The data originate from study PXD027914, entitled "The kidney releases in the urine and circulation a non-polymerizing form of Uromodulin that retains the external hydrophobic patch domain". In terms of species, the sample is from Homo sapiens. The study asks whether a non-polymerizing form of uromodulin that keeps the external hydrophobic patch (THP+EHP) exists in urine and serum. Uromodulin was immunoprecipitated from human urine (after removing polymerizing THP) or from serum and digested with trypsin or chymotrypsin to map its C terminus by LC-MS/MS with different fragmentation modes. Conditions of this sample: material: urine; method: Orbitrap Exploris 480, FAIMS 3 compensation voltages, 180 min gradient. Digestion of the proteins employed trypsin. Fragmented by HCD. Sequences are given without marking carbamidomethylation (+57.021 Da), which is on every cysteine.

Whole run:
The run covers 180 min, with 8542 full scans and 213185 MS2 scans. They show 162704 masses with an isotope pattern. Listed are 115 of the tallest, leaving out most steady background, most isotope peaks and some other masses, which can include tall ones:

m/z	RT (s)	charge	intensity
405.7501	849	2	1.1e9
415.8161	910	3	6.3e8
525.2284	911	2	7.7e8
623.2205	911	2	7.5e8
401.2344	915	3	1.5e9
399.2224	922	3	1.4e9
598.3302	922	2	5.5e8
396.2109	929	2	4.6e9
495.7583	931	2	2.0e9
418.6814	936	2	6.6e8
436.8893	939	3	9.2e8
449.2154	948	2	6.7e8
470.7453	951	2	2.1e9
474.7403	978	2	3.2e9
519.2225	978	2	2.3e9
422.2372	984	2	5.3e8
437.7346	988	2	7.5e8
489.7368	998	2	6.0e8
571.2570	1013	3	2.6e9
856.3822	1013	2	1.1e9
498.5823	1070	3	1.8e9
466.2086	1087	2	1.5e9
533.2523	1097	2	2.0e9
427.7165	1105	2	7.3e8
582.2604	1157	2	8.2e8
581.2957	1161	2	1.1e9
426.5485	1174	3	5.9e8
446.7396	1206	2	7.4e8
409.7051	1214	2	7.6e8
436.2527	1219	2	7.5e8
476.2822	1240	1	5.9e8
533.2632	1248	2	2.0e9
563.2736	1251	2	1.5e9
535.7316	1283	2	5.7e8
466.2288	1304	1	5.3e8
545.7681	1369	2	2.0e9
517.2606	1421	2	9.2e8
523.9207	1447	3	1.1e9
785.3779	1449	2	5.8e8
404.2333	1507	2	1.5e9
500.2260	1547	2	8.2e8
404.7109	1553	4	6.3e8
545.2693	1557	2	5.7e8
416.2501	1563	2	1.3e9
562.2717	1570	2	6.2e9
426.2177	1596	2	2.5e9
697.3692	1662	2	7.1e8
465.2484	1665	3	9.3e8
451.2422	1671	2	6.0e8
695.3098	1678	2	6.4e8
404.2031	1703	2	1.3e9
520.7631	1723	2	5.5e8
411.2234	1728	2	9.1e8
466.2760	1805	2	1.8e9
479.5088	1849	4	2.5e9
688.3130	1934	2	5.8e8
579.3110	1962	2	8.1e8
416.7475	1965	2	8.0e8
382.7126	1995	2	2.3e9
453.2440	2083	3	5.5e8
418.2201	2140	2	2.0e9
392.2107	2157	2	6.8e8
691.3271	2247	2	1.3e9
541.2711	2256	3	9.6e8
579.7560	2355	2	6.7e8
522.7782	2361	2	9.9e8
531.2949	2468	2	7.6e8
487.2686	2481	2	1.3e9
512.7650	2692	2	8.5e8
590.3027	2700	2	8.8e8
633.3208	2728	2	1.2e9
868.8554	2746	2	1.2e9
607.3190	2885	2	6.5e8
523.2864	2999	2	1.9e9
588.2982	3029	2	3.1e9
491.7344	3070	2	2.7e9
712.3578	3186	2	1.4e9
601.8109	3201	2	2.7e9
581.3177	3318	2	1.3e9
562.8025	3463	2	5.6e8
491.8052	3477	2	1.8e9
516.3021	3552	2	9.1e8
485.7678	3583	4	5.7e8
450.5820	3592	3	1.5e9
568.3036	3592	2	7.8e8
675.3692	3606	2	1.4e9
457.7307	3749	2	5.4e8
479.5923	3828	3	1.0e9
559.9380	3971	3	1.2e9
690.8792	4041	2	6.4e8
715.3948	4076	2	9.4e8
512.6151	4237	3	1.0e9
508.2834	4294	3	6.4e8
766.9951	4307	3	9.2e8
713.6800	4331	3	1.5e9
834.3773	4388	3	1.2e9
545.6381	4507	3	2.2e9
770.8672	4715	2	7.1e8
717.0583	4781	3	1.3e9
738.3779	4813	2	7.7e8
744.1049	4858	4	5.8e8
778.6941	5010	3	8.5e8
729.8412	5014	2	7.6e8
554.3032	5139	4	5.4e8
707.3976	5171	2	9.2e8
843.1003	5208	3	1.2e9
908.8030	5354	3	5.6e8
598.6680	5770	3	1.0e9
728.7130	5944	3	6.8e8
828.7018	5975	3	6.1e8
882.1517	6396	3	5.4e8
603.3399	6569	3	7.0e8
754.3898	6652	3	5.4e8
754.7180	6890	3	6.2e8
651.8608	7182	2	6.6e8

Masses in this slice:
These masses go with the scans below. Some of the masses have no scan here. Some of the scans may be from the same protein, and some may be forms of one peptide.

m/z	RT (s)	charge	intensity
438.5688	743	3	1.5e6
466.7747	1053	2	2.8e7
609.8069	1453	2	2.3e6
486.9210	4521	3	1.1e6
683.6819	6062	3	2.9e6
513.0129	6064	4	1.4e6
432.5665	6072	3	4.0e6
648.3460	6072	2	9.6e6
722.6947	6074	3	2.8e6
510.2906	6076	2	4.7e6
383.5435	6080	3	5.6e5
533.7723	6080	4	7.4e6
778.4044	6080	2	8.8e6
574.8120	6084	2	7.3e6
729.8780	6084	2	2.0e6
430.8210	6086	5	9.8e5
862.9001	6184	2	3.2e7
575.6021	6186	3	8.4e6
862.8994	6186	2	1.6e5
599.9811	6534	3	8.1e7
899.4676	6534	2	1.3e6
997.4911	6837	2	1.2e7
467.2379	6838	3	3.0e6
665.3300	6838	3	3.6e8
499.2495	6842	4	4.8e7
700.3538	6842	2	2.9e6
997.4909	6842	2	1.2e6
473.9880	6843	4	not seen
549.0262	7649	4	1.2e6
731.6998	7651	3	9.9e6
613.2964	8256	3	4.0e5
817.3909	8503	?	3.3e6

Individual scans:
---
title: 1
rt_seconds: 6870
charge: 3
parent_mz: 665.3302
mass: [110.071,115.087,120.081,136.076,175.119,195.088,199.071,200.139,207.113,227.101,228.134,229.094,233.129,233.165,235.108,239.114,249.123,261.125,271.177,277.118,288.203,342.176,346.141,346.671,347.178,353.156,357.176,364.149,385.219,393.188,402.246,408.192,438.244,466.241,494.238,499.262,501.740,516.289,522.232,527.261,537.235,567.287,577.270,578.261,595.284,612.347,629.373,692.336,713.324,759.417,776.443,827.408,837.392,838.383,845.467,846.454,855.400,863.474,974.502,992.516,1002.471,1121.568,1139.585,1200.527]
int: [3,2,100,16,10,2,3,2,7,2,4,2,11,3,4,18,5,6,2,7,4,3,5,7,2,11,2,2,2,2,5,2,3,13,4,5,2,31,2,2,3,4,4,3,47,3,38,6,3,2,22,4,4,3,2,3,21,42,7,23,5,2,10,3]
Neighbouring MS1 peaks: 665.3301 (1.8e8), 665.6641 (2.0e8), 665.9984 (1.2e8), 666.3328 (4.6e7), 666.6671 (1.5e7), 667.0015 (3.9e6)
Matched peaks: 110.071 = imm H, 120.081 = imm F, 136.076 = imm Y, 175.119 = y1, 200.139 = NL-CO internal, 207.113 = SF-CO internal, 227.101 = EP internal, 228.134 = NL internal, 229.094 = NN internal, 233.129 = PY-CO internal, 235.108 = SF internal, 239.114 = b2, 249.123 = FE-CO internal, 261.125 = PY internal, 271.177 = y2-NH3, 277.118 = FE internal, 288.203 = y2, 342.176 = INN internal, 346.141 = FES-H2O internal, 346.671 = b6++, 353.156 = b3, 357.176 = NLE internal, 364.149 = FES internal, 385.219 = y3-NH3, 402.246 = y3, 408.192 = PYF internal, 438.244 = a4, 466.241 = b4, 494.238 = HNLE internal, 499.262 = y4-NH3, 501.740 = b8++, 516.289 = y4, 537.235 = EPYF internal, 567.287 = a5, 577.270 = b5-H2O, 578.261 = b5-NH3, 595.284 = b5, 612.347 = y5-NH3, 629.373 = y5, 692.336 = b6, 759.417 = y6-NH3, 776.443 = y6, 827.408 = a7, 837.392 = b7-H2O, 845.467 = y7-H2O, 846.454 = y7-NH3, 855.400 = b7, 863.474 = y7, 974.502 = y8-H2O, 992.516 = y8, 1002.471 = b8, 1121.568 = y9-H2O, 1139.585 = y9, 1200.527 = b10-H2O
Candidate sequences:
* THNLEPYFESFINNLR, 99%
Protein: Keratin, type II cytoskeletal 1 (KRT1, P04264) (or a close relative), a common contaminant

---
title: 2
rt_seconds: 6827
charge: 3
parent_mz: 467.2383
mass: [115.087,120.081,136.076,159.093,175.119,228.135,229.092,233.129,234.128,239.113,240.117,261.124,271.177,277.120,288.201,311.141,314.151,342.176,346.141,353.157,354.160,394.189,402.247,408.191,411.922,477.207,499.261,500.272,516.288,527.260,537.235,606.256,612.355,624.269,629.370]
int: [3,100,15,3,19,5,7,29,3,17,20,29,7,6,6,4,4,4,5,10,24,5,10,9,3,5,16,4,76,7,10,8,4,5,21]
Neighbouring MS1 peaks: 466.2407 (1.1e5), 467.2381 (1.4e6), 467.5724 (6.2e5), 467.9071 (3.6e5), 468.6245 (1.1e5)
Relative to scan 1, the neutral mass is about 594.28 Da lighter. The two peak together, so the shorter may have broken off the longer in the ion source. Shared peaks include that scan's y1, y2, y3, y4 and y5. Moved by the same mass: scan 1's b7 to 261.124 (b2 here), b8 to 408.191 (b3 here).
Matched peaks: 120.081 = imm F, 136.076 = imm Y, 175.119 = y1, 228.135 = IN internal, 229.092 = NN internal, 233.129 = a2, 261.124 = b2, 271.177 = y2-NH3, 277.120 = FE internal, 288.201 = y2, 311.141 = YF internal, 342.176 = INN internal, 402.247 = y3, 408.191 = b3, 499.261 = y4-NH3, 516.288 = y4, 537.235 = b4, 606.256 = b5-H2O, 624.269 = b5, 629.370 = y5
Candidate sequences:
* PYFESFINNLR, 99%
Protein: Keratin, type II cytoskeletal 1 (KRT1, P04264) (or a close relative), a common contaminant

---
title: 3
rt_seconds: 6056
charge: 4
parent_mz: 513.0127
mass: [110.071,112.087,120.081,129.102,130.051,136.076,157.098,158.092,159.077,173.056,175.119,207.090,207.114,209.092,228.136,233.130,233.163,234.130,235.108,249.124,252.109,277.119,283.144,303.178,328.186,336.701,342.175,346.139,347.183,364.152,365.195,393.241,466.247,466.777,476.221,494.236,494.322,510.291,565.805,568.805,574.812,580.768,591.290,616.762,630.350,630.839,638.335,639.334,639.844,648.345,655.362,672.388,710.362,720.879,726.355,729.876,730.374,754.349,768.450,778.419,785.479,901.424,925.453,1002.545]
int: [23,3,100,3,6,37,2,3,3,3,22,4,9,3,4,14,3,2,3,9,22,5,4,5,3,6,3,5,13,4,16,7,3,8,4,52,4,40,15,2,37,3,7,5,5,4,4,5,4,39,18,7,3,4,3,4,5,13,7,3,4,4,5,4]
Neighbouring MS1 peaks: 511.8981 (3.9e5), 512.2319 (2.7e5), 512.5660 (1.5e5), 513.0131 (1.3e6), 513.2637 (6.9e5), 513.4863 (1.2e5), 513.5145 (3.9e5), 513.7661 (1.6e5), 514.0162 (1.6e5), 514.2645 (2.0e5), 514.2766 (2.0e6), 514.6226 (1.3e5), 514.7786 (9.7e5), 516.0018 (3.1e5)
Matched peaks: 110.071 = imm H, 112.087 = imm R-NH3, 120.081 = imm F, 136.076 = imm Y, 158.092 = y1-NH3, 175.119 = y1, 207.114 = SF-CO internal, 228.136 = NL internal, 235.108 = SF internal, 249.124 = FE-CO internal, 252.109 = b2, 277.119 = FE internal, 328.186 = y5-NH3++, 336.701 = y5++, 342.175 = INN internal, 346.139 = FES-H2O internal, 347.183 = b3-H2O, 364.152 = FES internal, 365.195 = b3, 393.241 = y6++, 466.777 = y7++, 476.221 = b4-H2O, 494.236 = b4, 510.291 = y8++, 565.805 = y9-H2O++, 574.812 = y9++, 591.290 = b5, 639.334 = y10-H2O++, 639.844 = y10-NH3++, 648.345 = y10++, 655.362 = y5-NH3, 672.388 = y5, 720.879 = y11-H2O++, 726.355 = a6, 729.876 = y11++, 730.374 = y11++ isotope, 754.349 = b6, 768.450 = y6-NH3, 778.419 = y12++, 785.479 = y6, 901.424 = b7, 1002.545 = y8-NH3
Candidate sequences:
* HNLEPYFESFINNLRR, 99%
Protein: Keratin, type II cytoskeletal 1 (KRT1, P04264) (or a close relative), a common contaminant

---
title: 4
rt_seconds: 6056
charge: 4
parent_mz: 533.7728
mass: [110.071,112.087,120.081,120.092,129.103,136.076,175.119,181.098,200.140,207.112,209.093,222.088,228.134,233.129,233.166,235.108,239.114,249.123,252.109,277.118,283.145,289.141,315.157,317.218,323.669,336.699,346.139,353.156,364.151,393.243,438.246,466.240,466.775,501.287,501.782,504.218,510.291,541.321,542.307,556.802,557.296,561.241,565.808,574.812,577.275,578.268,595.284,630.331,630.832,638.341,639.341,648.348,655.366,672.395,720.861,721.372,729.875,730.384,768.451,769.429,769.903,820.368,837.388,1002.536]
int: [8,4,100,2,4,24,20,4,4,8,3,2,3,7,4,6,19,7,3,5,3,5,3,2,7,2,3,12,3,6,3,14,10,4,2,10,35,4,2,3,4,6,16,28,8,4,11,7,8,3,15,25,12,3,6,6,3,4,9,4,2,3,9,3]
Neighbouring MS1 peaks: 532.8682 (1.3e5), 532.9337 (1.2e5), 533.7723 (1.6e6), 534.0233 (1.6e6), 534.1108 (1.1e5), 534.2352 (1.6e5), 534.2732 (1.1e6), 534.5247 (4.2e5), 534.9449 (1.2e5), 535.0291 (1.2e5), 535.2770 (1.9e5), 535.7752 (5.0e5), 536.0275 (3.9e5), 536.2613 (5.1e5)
Matched peaks: 110.071 = imm H, 112.087 = imm R-NH3, 120.081 = imm F, 136.076 = imm Y, 175.119 = y1, 200.140 = NL-CO internal, 207.112 = SF-CO internal, 228.134 = NL internal, 235.108 = SF internal, 239.114 = b2, 252.109 = HN internal, 289.141 = b5-H2O++, 336.699 = y5++, 346.139 = FE(-h2o)S internal, 353.156 = b3, 393.243 = y6++, 438.246 = a4, 466.240 = b4, 466.775 = y7++, 501.287 = y8-H2O++, 501.782 = y8-NH3++, 510.291 = y8++, 541.321 = y4-NH3, 556.802 = y9-H2O++, 557.296 = y9-NH3++, 565.808 = y9++, 577.275 = b5-H2O, 595.284 = b5, 630.331 = y10-H2O++, 630.832 = y10-NH3++, 639.341 = y10++, 655.366 = y5-NH3, 672.395 = y5, 768.451 = y6-NH3, 837.388 = b7-H2O
Candidate sequences:
* THNLEPYFE(-h2o)SFINNLRR, 40%
* THNLE(-h2o)PYFESFINNLRR, 35%
* THNLEPYFES(-h2o)FINNLRR, 10%
* other, 15%
Protein: Keratin, type II cytoskeletal 1 (KRT1, P04264) (or a close relative), a common contaminant

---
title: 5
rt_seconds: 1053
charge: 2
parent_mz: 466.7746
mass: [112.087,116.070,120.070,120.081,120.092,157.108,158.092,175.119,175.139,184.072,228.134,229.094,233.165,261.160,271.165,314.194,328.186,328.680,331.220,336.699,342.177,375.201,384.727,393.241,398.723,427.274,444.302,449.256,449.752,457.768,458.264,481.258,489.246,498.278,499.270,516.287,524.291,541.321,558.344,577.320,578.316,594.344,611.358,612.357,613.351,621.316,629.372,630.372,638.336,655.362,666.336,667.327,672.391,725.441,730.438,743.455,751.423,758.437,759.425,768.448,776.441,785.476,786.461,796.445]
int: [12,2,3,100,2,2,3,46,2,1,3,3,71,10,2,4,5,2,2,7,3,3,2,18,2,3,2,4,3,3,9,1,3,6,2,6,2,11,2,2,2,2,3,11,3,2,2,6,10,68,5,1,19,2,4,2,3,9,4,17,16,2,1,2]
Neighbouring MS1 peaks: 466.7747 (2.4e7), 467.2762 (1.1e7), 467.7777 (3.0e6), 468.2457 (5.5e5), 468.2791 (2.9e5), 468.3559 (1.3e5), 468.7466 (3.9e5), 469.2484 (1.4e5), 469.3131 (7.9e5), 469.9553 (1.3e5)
Compared with scan 3, this peptide measures about 1116.49 Da lighter. The peaks in common include that scan's y1, y5, y5++, y6 and y6++.
Matched peaks: 112.087 = imm R-NH3, 120.081 = imm F, 157.108 = y1-H2O, 158.092 = y1-NH3, 175.119 = y1, 228.134 = IN internal, 229.094 = NN internal, 233.165 = a2, 261.160 = b2, 271.165 = y4-NH3++, 314.194 = y2-NH3, 328.186 = y5-NH3++, 331.220 = y2, 336.699 = y5++, 342.177 = INN internal, 375.201 = b3, 384.727 = y6-NH3++, 393.241 = y6++, 427.274 = y3-NH3, 444.302 = y3, 457.768 = precursor-H2O++, 458.264 = precursor-NH3++, 489.246 = b4, 498.278 = NNLR internal, 541.321 = y4-NH3, 558.344 = y4, 655.362 = y5-NH3, 672.391 = y5, 730.438 = a6, 758.437 = b6, 768.448 = y6-NH3, 785.476 = y6
Candidate sequences:
* FINNLRR, 99%
Protein: Keratin, type II cytoskeletal 1 (KRT1, P04264) (or a close relative), a common contaminant

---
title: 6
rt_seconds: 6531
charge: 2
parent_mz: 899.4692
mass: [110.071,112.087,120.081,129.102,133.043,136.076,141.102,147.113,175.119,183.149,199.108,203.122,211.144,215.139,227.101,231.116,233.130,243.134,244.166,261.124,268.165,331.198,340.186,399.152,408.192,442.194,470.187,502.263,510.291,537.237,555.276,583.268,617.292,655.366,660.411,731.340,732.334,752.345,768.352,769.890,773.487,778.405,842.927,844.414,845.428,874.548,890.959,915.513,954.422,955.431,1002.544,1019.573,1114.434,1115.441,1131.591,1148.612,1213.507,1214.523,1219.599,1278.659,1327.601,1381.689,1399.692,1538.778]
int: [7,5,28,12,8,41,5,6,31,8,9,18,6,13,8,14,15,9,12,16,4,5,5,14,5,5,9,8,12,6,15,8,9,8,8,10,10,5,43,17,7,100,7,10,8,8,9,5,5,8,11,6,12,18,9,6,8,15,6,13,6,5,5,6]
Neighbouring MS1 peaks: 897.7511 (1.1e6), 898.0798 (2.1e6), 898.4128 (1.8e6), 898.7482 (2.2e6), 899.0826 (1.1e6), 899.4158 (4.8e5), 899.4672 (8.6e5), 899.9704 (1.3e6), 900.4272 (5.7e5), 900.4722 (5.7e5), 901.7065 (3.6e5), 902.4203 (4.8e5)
Against scan 3, this peptide measures about 251.10 Da lighter. Shared peaks include that scan's y1, y8++ and y12++. Moved by the same mass: scan 3's b4 to 243.134 (b2 here), b5 to 340.186 (b3 here).
Matched peaks: 112.087 = imm R-NH3, 120.081 = imm F, 136.076 = imm Y, 175.119 = y1, 199.108 = EP-CO internal, 215.139 = a2, 227.101 = EP internal, 233.130 = PY-CO internal, 243.134 = b2, 261.124 = PY internal, 340.186 = b3, 408.192 = PYF internal, 510.291 = y8++, 537.237 = EPYF internal, 655.366 = y5-NH3, 769.890 = y12-NH3++, 778.405 = y12++, 842.927 = y13++, 890.959 = precursor-NH3++, 915.513 = y7-NH3, 1002.544 = y8-NH3, 1019.573 = y8, 1131.591 = y9-NH3, 1148.612 = y9, 1278.659 = y10-NH3, 1538.778 = y12-NH3
Candidate sequences:
* LEPYFESFINNLRR, 90%
Protein: Keratin, type II cytoskeletal 1 (KRT1, P04264) (or a close relative), a common contaminant

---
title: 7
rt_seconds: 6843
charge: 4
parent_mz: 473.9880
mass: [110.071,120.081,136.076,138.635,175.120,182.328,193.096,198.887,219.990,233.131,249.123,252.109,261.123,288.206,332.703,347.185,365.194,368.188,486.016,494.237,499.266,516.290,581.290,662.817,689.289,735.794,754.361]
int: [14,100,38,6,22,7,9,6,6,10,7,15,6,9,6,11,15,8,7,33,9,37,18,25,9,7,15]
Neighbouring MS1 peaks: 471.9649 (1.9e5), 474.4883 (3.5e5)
Against scan 1, the neutral mass is about 101.05 Da lighter. Recurring here: that scan's y1, y2 and y4. Moved by the same mass: that scan's b3 to 252.109 (b2 here), b4 to 365.194 (b3 here), b5 to 494.237 (b4 here), b7 to 754.361 (b6 here).
Matched peaks: 110.071 = imm H, 120.081 = imm F, 136.076 = imm Y, 175.120 = y1, 233.131 = PY-CO internal, 252.109 = b2, 261.123 = PY internal, 288.206 = y2, 347.185 = b3-H2O, 365.194 = b3, 494.237 = b4, 499.266 = y4-NH3, 516.290 = y4, 754.361 = b6
Candidate sequences:
* HNLEPYFESFINNLR, 99%
Protein: Keratin, type II cytoskeletal 1 (KRT1, P04264) (or a close relative), a common contaminant

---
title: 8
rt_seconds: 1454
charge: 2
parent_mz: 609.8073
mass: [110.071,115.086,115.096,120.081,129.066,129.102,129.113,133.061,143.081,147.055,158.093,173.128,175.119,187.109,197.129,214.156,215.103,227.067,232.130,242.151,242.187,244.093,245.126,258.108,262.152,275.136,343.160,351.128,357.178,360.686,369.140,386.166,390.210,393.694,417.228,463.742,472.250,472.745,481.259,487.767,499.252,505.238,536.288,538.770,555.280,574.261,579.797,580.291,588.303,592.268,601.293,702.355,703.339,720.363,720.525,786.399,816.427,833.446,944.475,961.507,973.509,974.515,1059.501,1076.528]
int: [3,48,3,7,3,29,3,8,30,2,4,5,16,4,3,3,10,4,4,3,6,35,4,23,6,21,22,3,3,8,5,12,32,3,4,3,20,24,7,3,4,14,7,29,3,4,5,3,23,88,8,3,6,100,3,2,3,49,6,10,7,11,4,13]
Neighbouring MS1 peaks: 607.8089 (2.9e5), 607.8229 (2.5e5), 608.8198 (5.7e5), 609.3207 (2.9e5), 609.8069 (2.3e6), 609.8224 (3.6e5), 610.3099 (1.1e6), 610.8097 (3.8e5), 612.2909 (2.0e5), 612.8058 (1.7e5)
Matched peaks: 115.086 = a1, 129.113 = imm R, 143.081 = b1, 158.093 = y1-NH3, 175.119 = y1, 214.156 = QL-CO internal, 242.151 = QL internal, 242.187 = LK internal, 244.093 = DQ internal, 245.126 = y2-NH3, 258.108 = b2, 262.152 = y2, 357.178 = DQL internal, 360.686 = y6++, 369.140 = b3-NH3, 386.166 = b3, 390.210 = y3, 417.228 = y7++, 472.250 = y8-H2O++, 472.745 = y8-NH3++, 481.259 = y8++, 499.252 = b4, 505.238 = y4, 538.770 = y9++, 574.261 = y5-H2O, 592.268 = y5, 601.293 = precursor-NH3++, 702.355 = y6-H2O, 703.339 = y6-NH3, 720.363 = y6, 816.427 = y7-NH3, 833.446 = y7, 944.475 = y8-NH3, 961.507 = y8, 1059.501 = y9-NH3, 1076.528 = y9
Candidate sequences:
* (carb)-VDQLKSDQSR, 90%
Protein: Keratin, type II cytoskeletal 1 (KRT1, P04264) (or a close relative), a common contaminant

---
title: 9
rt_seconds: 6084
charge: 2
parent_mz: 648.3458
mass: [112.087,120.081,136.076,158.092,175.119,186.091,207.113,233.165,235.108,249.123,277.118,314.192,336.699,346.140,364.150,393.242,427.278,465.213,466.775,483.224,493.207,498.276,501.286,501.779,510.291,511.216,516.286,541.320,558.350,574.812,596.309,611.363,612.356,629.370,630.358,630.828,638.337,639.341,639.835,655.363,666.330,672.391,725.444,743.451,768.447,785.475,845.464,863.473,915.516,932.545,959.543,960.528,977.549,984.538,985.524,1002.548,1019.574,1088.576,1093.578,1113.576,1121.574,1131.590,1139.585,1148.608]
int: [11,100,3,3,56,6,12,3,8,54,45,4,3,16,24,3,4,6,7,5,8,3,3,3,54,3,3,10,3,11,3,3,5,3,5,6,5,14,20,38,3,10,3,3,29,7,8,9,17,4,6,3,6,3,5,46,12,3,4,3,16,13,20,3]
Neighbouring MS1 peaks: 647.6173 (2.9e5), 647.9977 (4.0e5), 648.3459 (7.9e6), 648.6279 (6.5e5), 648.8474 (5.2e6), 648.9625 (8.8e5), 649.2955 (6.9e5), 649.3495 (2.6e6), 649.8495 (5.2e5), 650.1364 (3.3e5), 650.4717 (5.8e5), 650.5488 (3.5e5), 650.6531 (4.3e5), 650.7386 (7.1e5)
Compared with scan 5, the neutral mass is about 363.14 Da heavier. The peaks in common include that scan's y1, y4, y5, y5++, y6 and y6++. Moved by the same mass: scan 5's b6 to 1121.574 (b9 here).
Matched peaks: 112.087 = imm R-NH3, 120.081 = imm F, 158.092 = y1-NH3, 175.119 = y1, 207.113 = SF-CO internal, 235.108 = SF internal, 249.123 = a2, 277.118 = b2, 314.192 = y2-NH3, 336.699 = y5++, 346.140 = b3-H2O, 364.150 = b3, 393.242 = y6++, 427.278 = y3-NH3, 466.775 = y7++, 483.224 = a4, 493.207 = b4-H2O, 498.276 = NNLR internal, 501.286 = y8-H2O++, 501.779 = y8-NH3++, 510.291 = y8++, 511.216 = b4, 541.320 = y4-NH3, 558.350 = y4, 574.812 = y9++, 639.341 = precursor-H2O++, 639.835 = precursor-NH3++, 655.363 = y5-NH3, 672.391 = y5, 768.447 = y6-NH3, 785.475 = y6, 915.516 = y7-NH3, 932.545 = y7, 1002.548 = y8-NH3, 1019.574 = y8, 1093.578 = a9, 1121.574 = b9, 1131.590 = y9-NH3, 1148.608 = y9
Candidate sequences:
* FESFINNLRR, 99%
Protein: Keratin, type II cytoskeletal 1 (KRT1, P04264) (or a close relative), a common contaminant

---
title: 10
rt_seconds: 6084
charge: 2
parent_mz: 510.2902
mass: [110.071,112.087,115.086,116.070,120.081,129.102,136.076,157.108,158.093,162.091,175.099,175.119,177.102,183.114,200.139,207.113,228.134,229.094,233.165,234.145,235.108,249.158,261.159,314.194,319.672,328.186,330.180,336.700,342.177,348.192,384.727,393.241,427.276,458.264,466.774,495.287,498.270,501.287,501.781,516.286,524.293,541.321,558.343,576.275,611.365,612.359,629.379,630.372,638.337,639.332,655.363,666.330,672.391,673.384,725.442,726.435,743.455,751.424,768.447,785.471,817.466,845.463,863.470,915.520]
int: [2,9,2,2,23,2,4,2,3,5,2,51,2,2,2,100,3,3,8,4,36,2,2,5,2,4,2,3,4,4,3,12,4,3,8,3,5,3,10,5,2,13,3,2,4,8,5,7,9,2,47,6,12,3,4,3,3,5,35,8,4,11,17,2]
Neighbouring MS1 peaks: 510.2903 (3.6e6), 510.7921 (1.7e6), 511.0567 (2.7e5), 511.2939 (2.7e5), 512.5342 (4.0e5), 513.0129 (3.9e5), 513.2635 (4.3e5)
Relative to scan 5, the neutral mass is about 87.03 Da heavier. Shared peaks include that scan's y1, y4, y5, y5++, y6 and y6++. Moved by the same mass: that scan's b2 to 348.192 (b3 here), b4 to 576.275 (b5 here), b6 to 845.463 (b7 here).
Matched peaks: 112.087 = imm R-NH3, 120.081 = imm F, 157.108 = y1-H2O, 158.093 = y1-NH3, 175.119 = y1, 200.139 = IN-CO internal, 207.113 = a2, 228.134 = IN internal, 229.094 = NN internal, 233.165 = FI-CO internal, 235.108 = b2, 261.159 = FI internal, 314.194 = y2-NH3, 328.186 = y5-NH3++, 330.180 = b3-H2O, 336.700 = y5++, 342.177 = INN internal, 348.192 = b3, 384.727 = y6-NH3++, 393.241 = y6++, 427.276 = y3-NH3, 458.264 = y7-NH3++, 466.774 = y7++, 501.287 = precursor-H2O++, 501.781 = precursor-NH3++, 541.321 = y4-NH3, 558.343 = y4, 576.275 = b5, 655.363 = y5-NH3, 672.391 = y5, 768.447 = y6-NH3, 785.471 = y6, 817.466 = a7, 845.463 = b7, 915.520 = y7-NH3
Candidate sequences:
* SFINNLRR, 99%
Protein: Keratin, type II cytoskeletal 1 (KRT1, P04264) (or a close relative), a common contaminant

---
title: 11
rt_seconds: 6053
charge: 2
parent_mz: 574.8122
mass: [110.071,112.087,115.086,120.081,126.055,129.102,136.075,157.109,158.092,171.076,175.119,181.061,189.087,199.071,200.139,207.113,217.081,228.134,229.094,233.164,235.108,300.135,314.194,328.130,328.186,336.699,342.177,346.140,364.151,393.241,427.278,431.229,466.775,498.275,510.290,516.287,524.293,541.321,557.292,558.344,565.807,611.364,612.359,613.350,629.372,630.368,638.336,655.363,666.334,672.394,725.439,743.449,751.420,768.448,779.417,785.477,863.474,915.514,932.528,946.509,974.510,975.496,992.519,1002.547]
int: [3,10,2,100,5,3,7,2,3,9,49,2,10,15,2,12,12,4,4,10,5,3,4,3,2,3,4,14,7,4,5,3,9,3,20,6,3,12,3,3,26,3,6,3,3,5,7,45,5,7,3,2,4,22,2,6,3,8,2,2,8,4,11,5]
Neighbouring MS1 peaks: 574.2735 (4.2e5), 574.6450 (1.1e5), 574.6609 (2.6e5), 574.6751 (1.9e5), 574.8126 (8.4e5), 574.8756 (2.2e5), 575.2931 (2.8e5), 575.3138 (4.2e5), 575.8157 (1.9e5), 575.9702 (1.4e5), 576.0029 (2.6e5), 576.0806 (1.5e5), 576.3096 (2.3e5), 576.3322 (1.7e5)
Against scan 10, the neutral mass is about 129.04 Da heavier. Recurring here: that scan's y1, y4, y5, y5++, y6, y6++ and y7++. Moved by the same mass: scan 10's b2 to 364.151 (b3 here), b7 to 974.510 (b8 here).
Matched peaks: 112.087 = imm R-NH3, 120.081 = imm F, 157.109 = y1-H2O, 158.092 = y1-NH3, 175.119 = y1, 189.087 = a2, 199.071 = b2-H2O, 200.139 = IN-CO internal, 207.113 = SF-CO internal, 217.081 = b2, 228.134 = IN internal, 229.094 = NN internal, 235.108 = SF internal, 314.194 = y2-NH3, 328.186 = y5-NH3++, 336.699 = y5++, 342.177 = INN internal, 346.140 = b3-H2O, 364.151 = b3, 393.241 = y6++, 427.278 = y3-NH3, 466.775 = y7++, 498.275 = NNLR internal, 510.290 = y8++, 541.321 = y4-NH3, 558.344 = y4, 565.807 = precursor-H2O++, 655.363 = y5-NH3, 672.394 = y5, 768.448 = y6-NH3, 785.477 = y6, 915.514 = y7-NH3, 932.528 = y7, 946.509 = a8, 974.510 = b8, 1002.547 = y8-NH3
Candidate sequences:
* ESFINNLRR, 99%
Protein: Keratin, type II cytoskeletal 1 (KRT1, P04264) (or a close relative), a common contaminant

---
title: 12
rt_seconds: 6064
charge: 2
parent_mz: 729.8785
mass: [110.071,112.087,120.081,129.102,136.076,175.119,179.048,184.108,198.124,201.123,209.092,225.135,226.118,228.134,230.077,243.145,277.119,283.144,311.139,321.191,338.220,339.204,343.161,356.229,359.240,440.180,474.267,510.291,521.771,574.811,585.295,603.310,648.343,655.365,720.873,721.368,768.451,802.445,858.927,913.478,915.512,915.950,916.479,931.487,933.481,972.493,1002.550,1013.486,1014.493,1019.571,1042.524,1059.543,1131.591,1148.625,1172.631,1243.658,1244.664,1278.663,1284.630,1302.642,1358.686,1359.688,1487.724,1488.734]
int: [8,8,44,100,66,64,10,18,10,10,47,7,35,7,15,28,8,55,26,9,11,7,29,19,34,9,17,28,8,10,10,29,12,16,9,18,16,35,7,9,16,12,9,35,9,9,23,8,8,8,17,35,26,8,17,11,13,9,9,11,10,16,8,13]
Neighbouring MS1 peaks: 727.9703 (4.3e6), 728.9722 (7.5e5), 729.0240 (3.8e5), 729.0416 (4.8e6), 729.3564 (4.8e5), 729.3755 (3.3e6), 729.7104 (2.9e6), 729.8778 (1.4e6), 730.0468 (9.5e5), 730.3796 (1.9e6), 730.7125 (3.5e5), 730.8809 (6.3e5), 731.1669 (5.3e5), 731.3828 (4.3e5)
Against scan 9, this peptide measures about 163.07 Da heavier. Recurring here: that scan's y1, y8, y8++, y9 and y9++. Shifted by that mass: scan 9's b2 to 440.180 (b3 here), b9 to 1284.630 (b10 here).
Matched peaks: 112.087 = imm R-NH3, 120.081 = imm F, 136.076 = imm Y, 175.119 = y1, 283.144 = a2, 311.139 = b2, 440.180 = b3, 510.291 = y8++, 574.811 = y9++, 648.343 = y10++, 655.365 = y5-NH3, 720.873 = precursor-H2O++, 721.368 = precursor-NH3++, 768.451 = y6-NH3, 915.512 = y7-NH3, 1002.550 = y8-NH3, 1019.571 = y8, 1131.591 = y9-NH3, 1148.625 = y9, 1278.663 = y10-NH3, 1284.630 = b10
Candidate sequences:
* YFESFINNLRR, 75%
* other, 25%
Protein: Keratin, type II cytoskeletal 1 (KRT1, P04264) (or a close relative), a common contaminant, if the peptide is right

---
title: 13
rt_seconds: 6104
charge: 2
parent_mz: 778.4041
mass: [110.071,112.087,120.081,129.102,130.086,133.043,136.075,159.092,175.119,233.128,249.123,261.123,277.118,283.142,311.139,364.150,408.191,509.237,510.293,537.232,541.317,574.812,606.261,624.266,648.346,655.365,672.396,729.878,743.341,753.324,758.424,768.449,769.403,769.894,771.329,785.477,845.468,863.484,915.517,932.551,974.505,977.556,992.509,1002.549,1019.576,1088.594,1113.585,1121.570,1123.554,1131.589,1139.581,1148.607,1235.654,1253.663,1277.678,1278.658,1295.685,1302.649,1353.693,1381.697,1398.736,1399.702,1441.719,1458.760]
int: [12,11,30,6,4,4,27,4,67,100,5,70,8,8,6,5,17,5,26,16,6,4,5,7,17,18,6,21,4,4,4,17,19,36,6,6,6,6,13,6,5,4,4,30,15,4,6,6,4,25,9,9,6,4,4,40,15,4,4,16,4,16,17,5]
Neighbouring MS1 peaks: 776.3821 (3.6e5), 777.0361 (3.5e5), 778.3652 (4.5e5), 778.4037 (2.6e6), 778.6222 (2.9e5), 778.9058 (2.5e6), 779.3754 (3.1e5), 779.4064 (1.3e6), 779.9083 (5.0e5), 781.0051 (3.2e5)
Compared with scan 2, this peptide measures about 156.10 Da heavier. Shared peaks include that scan's b2, b3, b4, b5 and y1. Moved by the same mass: that scan's y4 to 672.396 (y5 here), y5 to 785.477 (y6 here).
Matched peaks: 112.087 = imm R-NH3, 120.081 = imm F, 136.075 = imm Y, 175.119 = y1, 233.128 = a2, 249.123 = FE-CO internal, 261.123 = b2, 277.118 = FE internal, 283.142 = YF-CO internal, 311.139 = YF internal, 364.150 = FES internal, 408.191 = b3, 509.237 = a4, 510.293 = y8++, 537.232 = b4, 541.317 = y4-NH3, 574.812 = y9++, 606.261 = b5-H2O, 624.266 = b5, 648.346 = y10++, 655.365 = y5-NH3, 672.396 = y5, 729.878 = y11++, 743.341 = a6, 753.324 = b6-H2O, 768.449 = y6-NH3, 769.403 = precursor-H2O++, 769.894 = precursor-NH3++, 771.329 = b6, 785.477 = y6, 915.517 = y7-NH3, 932.551 = y7, 1002.549 = y8-NH3, 1019.576 = y8, 1131.589 = y9-NH3, 1148.607 = y9, 1277.678 = y10-H2O, 1278.658 = y10-NH3, 1295.685 = y10, 1353.693 = a11, 1381.697 = b11, 1441.719 = y11-NH3, 1458.760 = y11
Candidate sequences:
* PYFESFINNLRR, 99%
Protein: Keratin, type II cytoskeletal 1 (KRT1, P04264) (or a close relative), a common contaminant

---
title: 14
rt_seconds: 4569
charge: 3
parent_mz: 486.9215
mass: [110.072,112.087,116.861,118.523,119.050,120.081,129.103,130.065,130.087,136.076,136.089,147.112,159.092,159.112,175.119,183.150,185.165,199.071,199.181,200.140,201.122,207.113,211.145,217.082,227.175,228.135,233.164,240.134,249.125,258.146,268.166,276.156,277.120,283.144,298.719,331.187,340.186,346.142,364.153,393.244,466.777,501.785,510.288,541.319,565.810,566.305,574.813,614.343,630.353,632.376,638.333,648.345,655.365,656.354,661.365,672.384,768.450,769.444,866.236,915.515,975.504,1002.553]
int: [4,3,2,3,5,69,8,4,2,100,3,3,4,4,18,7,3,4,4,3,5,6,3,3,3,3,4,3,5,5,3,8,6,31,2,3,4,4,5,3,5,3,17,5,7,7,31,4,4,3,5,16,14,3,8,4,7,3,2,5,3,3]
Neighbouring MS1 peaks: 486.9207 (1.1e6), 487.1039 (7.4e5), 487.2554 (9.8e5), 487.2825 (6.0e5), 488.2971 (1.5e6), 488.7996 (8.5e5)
Relative to scan 13, the neutral mass is about 97.05 Da lighter. Recurring here: that scan's y1, y5, y8++, y9++ and y10++.
Matched peaks: 112.087 = imm R-NH3, 120.081 = imm F, 136.076 = imm Y, 175.119 = y1, 199.071 = ES-H2O internal, 200.140 = IN-CO internal, 217.082 = ES internal, 228.135 = IN internal, 249.125 = FE-CO internal, 277.120 = FE internal, 283.144 = a2, 393.244 = y6++, 466.777 = y7++, 501.785 = y8-NH3++, 510.288 = y8++, 541.319 = y4-NH3, 565.810 = y9-H2O++, 566.305 = y9-NH3++, 574.813 = y9++, 648.345 = y10++, 655.365 = y5-NH3, 672.384 = y5, 768.450 = y6-NH3, 915.515 = y7-NH3, 1002.553 = y8-NH3
Candidate sequences:
* YFESFINNLRR, 99%
Protein: Keratin, type II cytoskeletal 1 (KRT1, P04264) (or a close relative), a common contaminant

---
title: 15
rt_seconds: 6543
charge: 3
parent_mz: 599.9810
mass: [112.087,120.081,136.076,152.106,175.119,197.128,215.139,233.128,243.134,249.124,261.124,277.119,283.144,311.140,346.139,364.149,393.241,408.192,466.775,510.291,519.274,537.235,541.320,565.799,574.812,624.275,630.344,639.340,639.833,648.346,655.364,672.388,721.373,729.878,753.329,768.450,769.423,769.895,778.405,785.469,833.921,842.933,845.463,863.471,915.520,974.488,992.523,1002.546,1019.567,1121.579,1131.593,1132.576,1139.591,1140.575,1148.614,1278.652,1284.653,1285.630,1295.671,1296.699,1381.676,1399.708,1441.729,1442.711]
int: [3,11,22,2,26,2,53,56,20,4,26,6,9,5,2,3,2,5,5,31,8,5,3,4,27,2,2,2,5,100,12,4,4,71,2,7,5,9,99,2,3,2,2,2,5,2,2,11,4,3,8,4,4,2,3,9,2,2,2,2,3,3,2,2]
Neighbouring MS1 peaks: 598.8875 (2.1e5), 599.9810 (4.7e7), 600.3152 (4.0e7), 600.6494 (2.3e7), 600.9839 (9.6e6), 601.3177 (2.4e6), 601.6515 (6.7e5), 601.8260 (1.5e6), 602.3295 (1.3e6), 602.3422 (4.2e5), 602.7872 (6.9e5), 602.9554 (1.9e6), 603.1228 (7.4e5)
The same neutral mass as scan 6, in a different charge state and at about the same time. Shared peaks include that scan's b2, y1, y8, y8++, y9, y12++ and y13++.
Matched peaks: 112.087 = imm R-NH3, 120.081 = imm F, 136.076 = imm Y, 175.119 = y1, 215.139 = a2, 233.128 = PY-CO internal, 243.134 = b2, 249.124 = FE-CO internal, 261.124 = PY internal, 277.119 = FE internal, 283.144 = YF-CO internal, 311.140 = YF internal, 346.139 = FES-H2O internal, 364.149 = FES internal, 393.241 = y6++, 408.192 = PYF internal, 466.775 = y7++, 510.291 = y8++, 519.274 = y12+++, 537.235 = EPYF internal, 541.320 = y4-NH3, 574.812 = y9++, 639.340 = y10-H2O++, 639.833 = y10-NH3++, 648.346 = y10++, 655.364 = y5-NH3, 672.388 = y5, 729.878 = y11++, 768.450 = y6-NH3, 769.895 = y12-NH3++, 778.405 = y12++, 785.469 = y6, 833.921 = y13-H2O++, 842.933 = y13++, 915.520 = y7-NH3, 1002.546 = y8-NH3, 1019.567 = y8, 1131.593 = y9-NH3, 1148.614 = y9, 1278.652 = y10-NH3, 1441.729 = y11-NH3
Candidate sequences:
* LEPYFESFINNLRR, 99%
Protein: Keratin, type II cytoskeletal 1 (KRT1, P04264) (or a close relative), a common contaminant

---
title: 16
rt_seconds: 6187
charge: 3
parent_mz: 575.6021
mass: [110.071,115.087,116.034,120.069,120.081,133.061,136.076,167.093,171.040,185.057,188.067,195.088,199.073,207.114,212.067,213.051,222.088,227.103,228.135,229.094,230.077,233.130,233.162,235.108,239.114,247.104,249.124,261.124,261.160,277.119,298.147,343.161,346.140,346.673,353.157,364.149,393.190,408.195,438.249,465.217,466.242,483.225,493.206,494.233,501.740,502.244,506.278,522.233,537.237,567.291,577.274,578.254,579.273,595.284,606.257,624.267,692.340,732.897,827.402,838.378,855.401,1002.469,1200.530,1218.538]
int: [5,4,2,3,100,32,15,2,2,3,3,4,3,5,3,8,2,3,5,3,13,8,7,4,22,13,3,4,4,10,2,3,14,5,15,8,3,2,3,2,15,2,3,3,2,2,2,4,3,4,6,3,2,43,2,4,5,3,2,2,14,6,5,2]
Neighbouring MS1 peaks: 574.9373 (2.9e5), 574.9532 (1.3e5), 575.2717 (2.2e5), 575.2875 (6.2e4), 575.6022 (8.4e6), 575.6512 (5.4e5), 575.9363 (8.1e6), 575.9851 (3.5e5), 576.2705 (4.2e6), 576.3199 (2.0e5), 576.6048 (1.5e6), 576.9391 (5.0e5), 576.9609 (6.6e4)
Relative to scan 1, this peptide measures about 269.18 Da lighter. Shared peaks include that scan's b3, b4, b5, b6, b6++, b7, b8 and b8++. Shifted by that mass: that scan's y3 to 133.061 (y1 here), y4 to 247.104 (y2 here).
Matched peaks: 110.071 = imm H, 116.034 = y1-NH3, 120.081 = imm F, 133.061 = y1, 136.076 = imm Y, 207.114 = SF-CO internal, 227.103 = EP internal, 228.135 = NL internal, 229.094 = y2-H2O, 230.077 = y2-NH3, 233.130 = PY-CO internal, 235.108 = SF internal, 239.114 = b2, 247.104 = y2, 249.124 = FE-CO internal, 261.124 = PY internal, 261.160 = FI internal, 277.119 = FE internal, 298.147 = b5++, 343.161 = y3-NH3, 346.140 = FES-H2O internal, 346.673 = b6++, 353.157 = b3, 364.149 = FES internal, 408.195 = PYF internal, 438.249 = a4, 466.242 = b4, 494.233 = HNLE internal, 501.740 = b8++, 502.244 = b8++ isotope, 537.237 = EPYF internal, 567.291 = a5, 577.274 = b5-H2O, 578.254 = b5-NH3, 595.284 = b5, 624.267 = PYFES internal, 692.340 = b6, 827.402 = a7, 838.378 = b7-NH3, 855.401 = b7, 1002.469 = b8, 1200.530 = b10-H2O, 1218.538 = b10
Candidate sequences:
* THNLEPYFESFINN, 99%
Protein: Keratin, type II cytoskeletal 1 (KRT1, P04264) (or a close relative), a common contaminant

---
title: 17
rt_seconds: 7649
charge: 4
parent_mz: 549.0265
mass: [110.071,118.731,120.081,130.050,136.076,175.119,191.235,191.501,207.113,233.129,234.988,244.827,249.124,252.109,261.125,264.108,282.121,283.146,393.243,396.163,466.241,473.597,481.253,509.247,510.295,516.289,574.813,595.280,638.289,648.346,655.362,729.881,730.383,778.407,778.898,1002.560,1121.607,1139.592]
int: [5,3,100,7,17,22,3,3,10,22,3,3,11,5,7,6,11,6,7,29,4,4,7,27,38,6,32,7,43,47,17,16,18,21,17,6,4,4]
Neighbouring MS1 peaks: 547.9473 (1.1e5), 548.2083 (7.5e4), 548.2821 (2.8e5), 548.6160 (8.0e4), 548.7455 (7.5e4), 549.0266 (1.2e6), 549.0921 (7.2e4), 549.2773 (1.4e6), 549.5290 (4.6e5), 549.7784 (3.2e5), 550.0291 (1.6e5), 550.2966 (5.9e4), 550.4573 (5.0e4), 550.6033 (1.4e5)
Against scan 3, the neutral mass is about 144.06 Da heavier. Recurring here: that scan's y1, y6++, y8++, y9++, y10++, y11++ and y12++. Moved by the same mass: scan 3's b2 to 396.163 (b3 here), b3 to 509.247 (b4 here), b4 to 638.289 (b5 here).
Matched peaks: 110.071 = imm H, 120.081 = imm F, 136.076 = imm Y, 175.119 = y1, 233.129 = PY-CO internal, 252.109 = HN internal, 261.125 = PY internal, 264.108 = b2-H2O, 282.121 = b2, 393.243 = y6++, 396.163 = b3, 481.253 = a4, 509.247 = b4, 510.295 = y8++, 574.813 = y9++, 638.289 = b5, 648.346 = y10++, 655.362 = y5-NH3, 729.881 = y11++, 730.383 = y11++ isotope, 778.407 = y12++, 1002.560 = y8-NH3
Candidate sequences:
* (carb)-THNLEPYFESFINNLRR, 90%
Protein: Keratin, type II cytoskeletal 1 (KRT1, P04264) (or a close relative), a common contaminant

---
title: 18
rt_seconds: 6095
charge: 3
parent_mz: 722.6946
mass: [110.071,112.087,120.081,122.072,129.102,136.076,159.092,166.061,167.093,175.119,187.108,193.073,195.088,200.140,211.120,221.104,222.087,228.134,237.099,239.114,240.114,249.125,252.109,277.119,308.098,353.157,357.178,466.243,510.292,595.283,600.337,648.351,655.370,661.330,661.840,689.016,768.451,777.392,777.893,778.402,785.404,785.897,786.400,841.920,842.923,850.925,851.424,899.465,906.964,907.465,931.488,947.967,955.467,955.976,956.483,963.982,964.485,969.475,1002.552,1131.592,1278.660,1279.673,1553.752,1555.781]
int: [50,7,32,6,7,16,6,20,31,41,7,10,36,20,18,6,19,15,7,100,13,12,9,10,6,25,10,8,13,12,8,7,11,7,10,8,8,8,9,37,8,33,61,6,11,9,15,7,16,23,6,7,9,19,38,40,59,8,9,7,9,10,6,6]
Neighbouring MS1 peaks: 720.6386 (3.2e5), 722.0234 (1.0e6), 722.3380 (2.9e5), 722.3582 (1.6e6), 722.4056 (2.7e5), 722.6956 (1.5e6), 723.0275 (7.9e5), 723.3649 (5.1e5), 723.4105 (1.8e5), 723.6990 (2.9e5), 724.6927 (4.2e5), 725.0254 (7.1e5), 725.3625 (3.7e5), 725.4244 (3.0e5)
Matched peaks: 110.071 = imm H, 112.087 = imm R-NH3, 120.081 = imm F, 136.076 = imm Y, 175.119 = y1, 200.140 = NL-CO internal, 211.120 = a2, 221.104 = b2-H2O, 228.134 = NL internal, 239.114 = b2, 240.114 = b2 isotope, 249.125 = P(ox)Y-CO internal, 252.109 = HN internal, 277.119 = P(ox)Y internal, 353.157 = b3, 357.178 = NLE internal, 466.243 = b4, 510.292 = y8++, 595.283 = b5, 648.351 = y10++, 655.370 = y5-NH3, 689.016 = y16+++, 768.451 = y6-NH3, 777.392 = y12-H2O++, 777.893 = y12-NH3++, 786.400 = y12++, 841.920 = y13-H2O++, 850.925 = y13++, 851.424 = y13++ isotope, 907.465 = y14++, 955.976 = y15-NH3++, 956.483 = y15-NH3++ isotope, 964.485 = y15++, 1002.552 = y8-NH3, 1131.592 = y9-NH3, 1278.660 = y10-NH3, 1279.673 = y10-NH3 isotope
Candidate sequences:
* THNLEP(ox)YFESFINNLRR, 40%
* other, 60%
Protein: Keratin, type II cytoskeletal 1 (KRT1, P04264) (or a close relative), a common contaminant, if the peptide is right

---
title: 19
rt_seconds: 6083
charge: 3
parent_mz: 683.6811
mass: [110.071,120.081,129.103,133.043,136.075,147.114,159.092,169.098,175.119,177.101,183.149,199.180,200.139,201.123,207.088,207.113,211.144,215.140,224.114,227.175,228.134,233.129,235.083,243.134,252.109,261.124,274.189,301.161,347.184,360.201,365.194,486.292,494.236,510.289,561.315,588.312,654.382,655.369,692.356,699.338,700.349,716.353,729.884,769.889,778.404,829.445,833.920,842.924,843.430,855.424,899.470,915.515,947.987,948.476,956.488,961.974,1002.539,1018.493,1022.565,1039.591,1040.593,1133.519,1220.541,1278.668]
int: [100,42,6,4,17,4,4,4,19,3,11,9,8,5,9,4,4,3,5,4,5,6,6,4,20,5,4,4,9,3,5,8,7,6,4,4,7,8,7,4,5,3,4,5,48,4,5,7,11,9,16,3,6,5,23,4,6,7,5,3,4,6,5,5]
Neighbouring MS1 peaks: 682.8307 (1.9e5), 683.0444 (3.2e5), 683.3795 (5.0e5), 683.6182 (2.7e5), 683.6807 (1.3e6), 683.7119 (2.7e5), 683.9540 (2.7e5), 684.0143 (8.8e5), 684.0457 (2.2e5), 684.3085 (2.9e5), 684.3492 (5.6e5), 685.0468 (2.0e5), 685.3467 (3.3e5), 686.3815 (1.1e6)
Same neutral mass as scan 3, in a different charge state and at about the same time. Shared peaks include scan 3's b2, b3, b4, y1, y8++, y11++ and y12++.
Matched peaks: 110.071 = imm H, 120.081 = imm F, 136.075 = imm Y, 175.119 = y1, 200.139 = NL-CO internal, 215.140 = LE-CO internal, 224.114 = a2, 228.134 = NL internal, 233.129 = PY-CO internal, 235.083 = b2-NH3, 243.134 = LE internal, 252.109 = b2, 261.124 = PY internal, 347.184 = b3-H2O, 365.194 = b3, 494.236 = b4, 510.289 = y8++, 655.369 = y5-NH3, 729.884 = y11++, 769.889 = y12-NH3++, 778.404 = y12++, 833.920 = y13-H2O++, 842.924 = y13++, 843.430 = y13++ isotope, 899.470 = y14++, 915.515 = y7-NH3, 956.488 = y15++, 1002.539 = y8-NH3, 1278.668 = y10-NH3
Candidate sequences:
* HNLEPYFESFINNLRR, 90%
Protein: Keratin, type II cytoskeletal 1 (KRT1, P04264) (or a close relative), a common contaminant

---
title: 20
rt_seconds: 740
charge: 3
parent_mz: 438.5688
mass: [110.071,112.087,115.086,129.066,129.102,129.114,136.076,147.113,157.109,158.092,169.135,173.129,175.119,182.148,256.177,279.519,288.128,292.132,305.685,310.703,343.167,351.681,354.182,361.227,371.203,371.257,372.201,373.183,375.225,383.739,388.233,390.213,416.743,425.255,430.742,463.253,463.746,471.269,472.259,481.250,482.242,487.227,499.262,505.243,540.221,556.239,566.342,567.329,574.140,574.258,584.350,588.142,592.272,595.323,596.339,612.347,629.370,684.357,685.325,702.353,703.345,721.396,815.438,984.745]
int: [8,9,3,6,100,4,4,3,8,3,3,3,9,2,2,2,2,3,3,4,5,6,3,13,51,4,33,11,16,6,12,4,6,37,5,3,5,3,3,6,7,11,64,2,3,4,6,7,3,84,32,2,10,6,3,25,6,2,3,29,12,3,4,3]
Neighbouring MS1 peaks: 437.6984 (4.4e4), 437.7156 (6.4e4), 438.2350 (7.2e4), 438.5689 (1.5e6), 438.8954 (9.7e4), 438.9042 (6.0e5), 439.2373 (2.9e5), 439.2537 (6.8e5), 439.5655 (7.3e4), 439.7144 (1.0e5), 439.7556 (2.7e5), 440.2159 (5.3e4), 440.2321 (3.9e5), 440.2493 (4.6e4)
Matched peaks: no ion series assigned
Candidate sequences: none found

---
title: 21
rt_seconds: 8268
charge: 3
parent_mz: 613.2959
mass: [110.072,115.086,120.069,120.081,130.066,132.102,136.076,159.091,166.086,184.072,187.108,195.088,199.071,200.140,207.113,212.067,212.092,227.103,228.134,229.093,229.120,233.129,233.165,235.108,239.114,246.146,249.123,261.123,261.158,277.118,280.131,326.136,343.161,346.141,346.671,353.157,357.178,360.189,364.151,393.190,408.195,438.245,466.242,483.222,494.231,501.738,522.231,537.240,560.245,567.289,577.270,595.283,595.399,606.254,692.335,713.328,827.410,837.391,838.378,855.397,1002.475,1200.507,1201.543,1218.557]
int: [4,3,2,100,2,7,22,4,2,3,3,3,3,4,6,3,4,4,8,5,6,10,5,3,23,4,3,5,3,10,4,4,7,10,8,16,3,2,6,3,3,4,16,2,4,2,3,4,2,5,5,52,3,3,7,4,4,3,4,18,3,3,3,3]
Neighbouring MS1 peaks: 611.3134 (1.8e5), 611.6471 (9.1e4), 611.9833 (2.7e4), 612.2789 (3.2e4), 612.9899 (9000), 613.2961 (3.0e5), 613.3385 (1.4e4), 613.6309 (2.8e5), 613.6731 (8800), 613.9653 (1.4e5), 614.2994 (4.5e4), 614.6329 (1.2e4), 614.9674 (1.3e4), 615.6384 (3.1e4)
Against scan 16, this peptide measures about 113.08 Da heavier. Recurring here: that scan's b4, b5, b6, b6++, b7, b8, b8++ and b10. Moved by the same mass: scan 16's y1 to 246.146 (y2 here), y2 to 360.189 (y3 here).
Matched peaks: 110.072 = imm H, 120.081 = imm F, 132.102 = y1, 136.076 = imm Y, 207.113 = SF-CO internal, 227.103 = EP internal, 228.134 = y2-H2O, 229.093 = NN internal, 229.120 = y2-NH3, 233.129 = PY-CO internal, 233.165 = FI-CO internal, 235.108 = SF internal, 239.114 = b2, 246.146 = y2, 249.123 = FE-CO internal, 261.123 = PY internal, 261.158 = FI internal, 277.118 = FE internal, 343.161 = y3-NH3, 346.141 = FES-H2O internal, 346.671 = b6++, 353.157 = b3, 357.178 = NLE internal, 360.189 = y3, 364.151 = FES internal, 408.195 = PYF internal, 438.245 = a4, 466.242 = b4, 501.738 = b8++, 567.289 = a5, 577.270 = b5-H2O, 595.283 = b5, 692.335 = b6, 827.410 = a7, 837.391 = b7-H2O, 838.378 = b7-NH3, 855.397 = b7, 1002.475 = b8, 1218.557 = b10
Candidate sequences:
* THNLEPYFESFINNL, 99%
Protein: Keratin, type II cytoskeletal 1 (KRT1, P04264) (or a close relative), a common contaminant

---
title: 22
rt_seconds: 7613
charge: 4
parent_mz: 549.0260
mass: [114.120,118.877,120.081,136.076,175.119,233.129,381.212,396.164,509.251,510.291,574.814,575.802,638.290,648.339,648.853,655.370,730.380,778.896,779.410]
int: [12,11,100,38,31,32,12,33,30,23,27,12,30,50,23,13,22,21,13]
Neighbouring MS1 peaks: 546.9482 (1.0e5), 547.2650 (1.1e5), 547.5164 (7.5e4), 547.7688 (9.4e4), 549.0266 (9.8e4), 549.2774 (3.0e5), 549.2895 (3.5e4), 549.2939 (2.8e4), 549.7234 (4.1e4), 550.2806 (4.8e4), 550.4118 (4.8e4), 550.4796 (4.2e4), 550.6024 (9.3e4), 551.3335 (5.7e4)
Matched peaks: 120.081 = imm F, 136.076 = imm Y, 175.119 = y1, 396.164 = b3, 509.251 = b4, 510.291 = y8++, 574.814 = y9++, 638.290 = b5, 648.339 = y10++, 655.370 = y5-NH3
Candidate sequences:
* (carb)-THNLEPYFESFINNLRR, 40%
* other, 60%
Protein: Keratin, type II cytoskeletal 1 (KRT1, P04264) (or a close relative), a common contaminant, if the peptide is right

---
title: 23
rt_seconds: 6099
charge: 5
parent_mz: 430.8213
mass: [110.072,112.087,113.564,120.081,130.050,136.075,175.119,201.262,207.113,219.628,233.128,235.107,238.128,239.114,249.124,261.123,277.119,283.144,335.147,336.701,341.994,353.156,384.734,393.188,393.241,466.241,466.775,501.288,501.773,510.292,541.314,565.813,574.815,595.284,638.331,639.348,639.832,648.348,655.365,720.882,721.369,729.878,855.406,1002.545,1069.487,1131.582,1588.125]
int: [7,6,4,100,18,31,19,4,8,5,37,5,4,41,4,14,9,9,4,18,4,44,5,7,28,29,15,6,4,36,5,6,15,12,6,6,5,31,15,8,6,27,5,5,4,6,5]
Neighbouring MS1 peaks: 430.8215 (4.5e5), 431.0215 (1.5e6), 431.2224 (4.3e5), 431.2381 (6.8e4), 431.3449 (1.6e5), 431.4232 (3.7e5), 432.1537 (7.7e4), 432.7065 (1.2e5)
Against scan 17, the neutral mass is about 43.01 Da lighter. Recurring here: scan 17's y1, y6++, y8++, y9++, y10++ and y11++. Shifted by that mass: that scan's b2 to 239.114, b3 to 353.156, b4 to 466.241, b5 to 595.284.
Matched peaks: 110.072 = imm H, 112.087 = imm R-NH3, 120.081 = imm F, 136.075 = imm Y, 175.119 = y1, 207.113 = SF-CO internal, 233.128 = PY-CO internal, 235.107 = SF internal, 239.114 = b2, 249.124 = FE-CO internal, 261.123 = PY internal, 277.119 = FE internal, 335.147 = b3-H2O, 336.701 = y5++, 353.156 = b3, 393.241 = y6++, 466.241 = b4, 466.775 = y7++, 501.288 = y8-H2O++, 501.773 = y8-NH3++, 510.292 = y8++, 565.813 = y9-H2O++, 574.815 = y9++, 595.284 = b5, 639.348 = y10-H2O++, 639.832 = y10-NH3++, 648.348 = y10++, 655.365 = y5-NH3, 721.369 = y11-NH3++, 729.878 = y11++, 855.406 = b7, 1002.545 = y8-NH3, 1131.582 = y9-NH3
Candidate sequences:
* THNLEPYFESFINNLRR, 99%
Protein: Keratin, type II cytoskeletal 1 (KRT1, P04264) (or a close relative), a common contaminant

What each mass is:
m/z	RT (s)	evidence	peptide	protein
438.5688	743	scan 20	no label	-
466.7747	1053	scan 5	FINNLRR	KRT1 (or a close relative), a contaminant
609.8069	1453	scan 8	(carb)-VDQLKSDQSR	KRT1 (or a close relative), a contaminant
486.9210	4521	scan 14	YFESFINNLRR	KRT1 (or a close relative), a contaminant
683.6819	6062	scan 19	HNLEPYFESFINNLRR	KRT1 (or a close relative), a contaminant
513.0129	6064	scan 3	HNLEPYFESFINNLRR	KRT1 (or a close relative), a contaminant
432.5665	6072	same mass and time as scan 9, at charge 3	FESFINNLRR	KRT1 (or a close relative), a contaminant
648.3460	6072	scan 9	FESFINNLRR	KRT1 (or a close relative), a contaminant
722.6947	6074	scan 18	THNLEP(ox)YFESFINNLRR (only a guess)	KRT1 (or a close relative), a contaminant, if the peptide is right
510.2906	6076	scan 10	SFINNLRR	KRT1 (or a close relative), a contaminant
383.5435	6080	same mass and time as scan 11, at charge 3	ESFINNLRR	KRT1 (or a close relative), a contaminant
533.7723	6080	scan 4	THNLEPYFE(-h2o)SFINNLRR (site uncertain)	KRT1 (or a close relative), a contaminant
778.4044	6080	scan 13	PYFESFINNLRR	KRT1 (or a close relative), a contaminant
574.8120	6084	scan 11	ESFINNLRR	KRT1 (or a close relative), a contaminant
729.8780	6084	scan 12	YFESFINNLRR (uncertain)	KRT1 (or a close relative), a contaminant, if the peptide is right
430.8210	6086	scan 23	THNLEPYFESFINNLRR	KRT1 (or a close relative), a contaminant
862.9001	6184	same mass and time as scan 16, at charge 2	THNLEPYFESFINN	KRT1 (or a close relative), a contaminant
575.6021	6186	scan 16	THNLEPYFESFINN	KRT1 (or a close relative), a contaminant
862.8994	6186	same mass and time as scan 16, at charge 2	THNLEPYFESFINN	KRT1 (or a close relative), a contaminant
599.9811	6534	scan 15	LEPYFESFINNLRR	KRT1 (or a close relative), a contaminant
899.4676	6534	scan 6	LEPYFESFINNLRR	KRT1 (or a close relative), a contaminant
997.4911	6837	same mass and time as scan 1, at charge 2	THNLEPYFESFINNLR	KRT1 (or a close relative), a contaminant
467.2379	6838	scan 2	PYFESFINNLR	KRT1 (or a close relative), a contaminant
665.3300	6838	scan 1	THNLEPYFESFINNLR	KRT1 (or a close relative), a contaminant
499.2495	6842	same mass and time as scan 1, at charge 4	THNLEPYFESFINNLR	KRT1 (or a close relative), a contaminant
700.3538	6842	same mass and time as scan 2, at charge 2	PYFESFINNLR	KRT1 (or a close relative), a contaminant
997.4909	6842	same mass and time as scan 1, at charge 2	THNLEPYFESFINNLR	KRT1 (or a close relative), a contaminant
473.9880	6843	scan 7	HNLEPYFESFINNLR	KRT1 (or a close relative), a contaminant
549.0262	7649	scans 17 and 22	(carb)-THNLEPYFESFINNLRR	KRT1 (or a close relative), a contaminant
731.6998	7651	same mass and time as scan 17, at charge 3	(carb)-THNLEPYFESFINNLRR	KRT1 (or a close relative), a contaminant
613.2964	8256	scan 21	THNLEPYFESFINNL	KRT1 (or a close relative), a contaminant
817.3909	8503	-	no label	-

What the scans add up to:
- Scans 1, 2, 3, 4, 5, 6, 7, 8, 9, 10, 11, 13, 14, 15, 16, 17, 19, 21 and 23: 15 peptides of Keratin, type II cytoskeletal 1 (KRT1, P04264), a common contaminant. These scans cover residues 224-240 and 242-251 of its 644 residues. Scans 12, 18 and 22 may belong here too.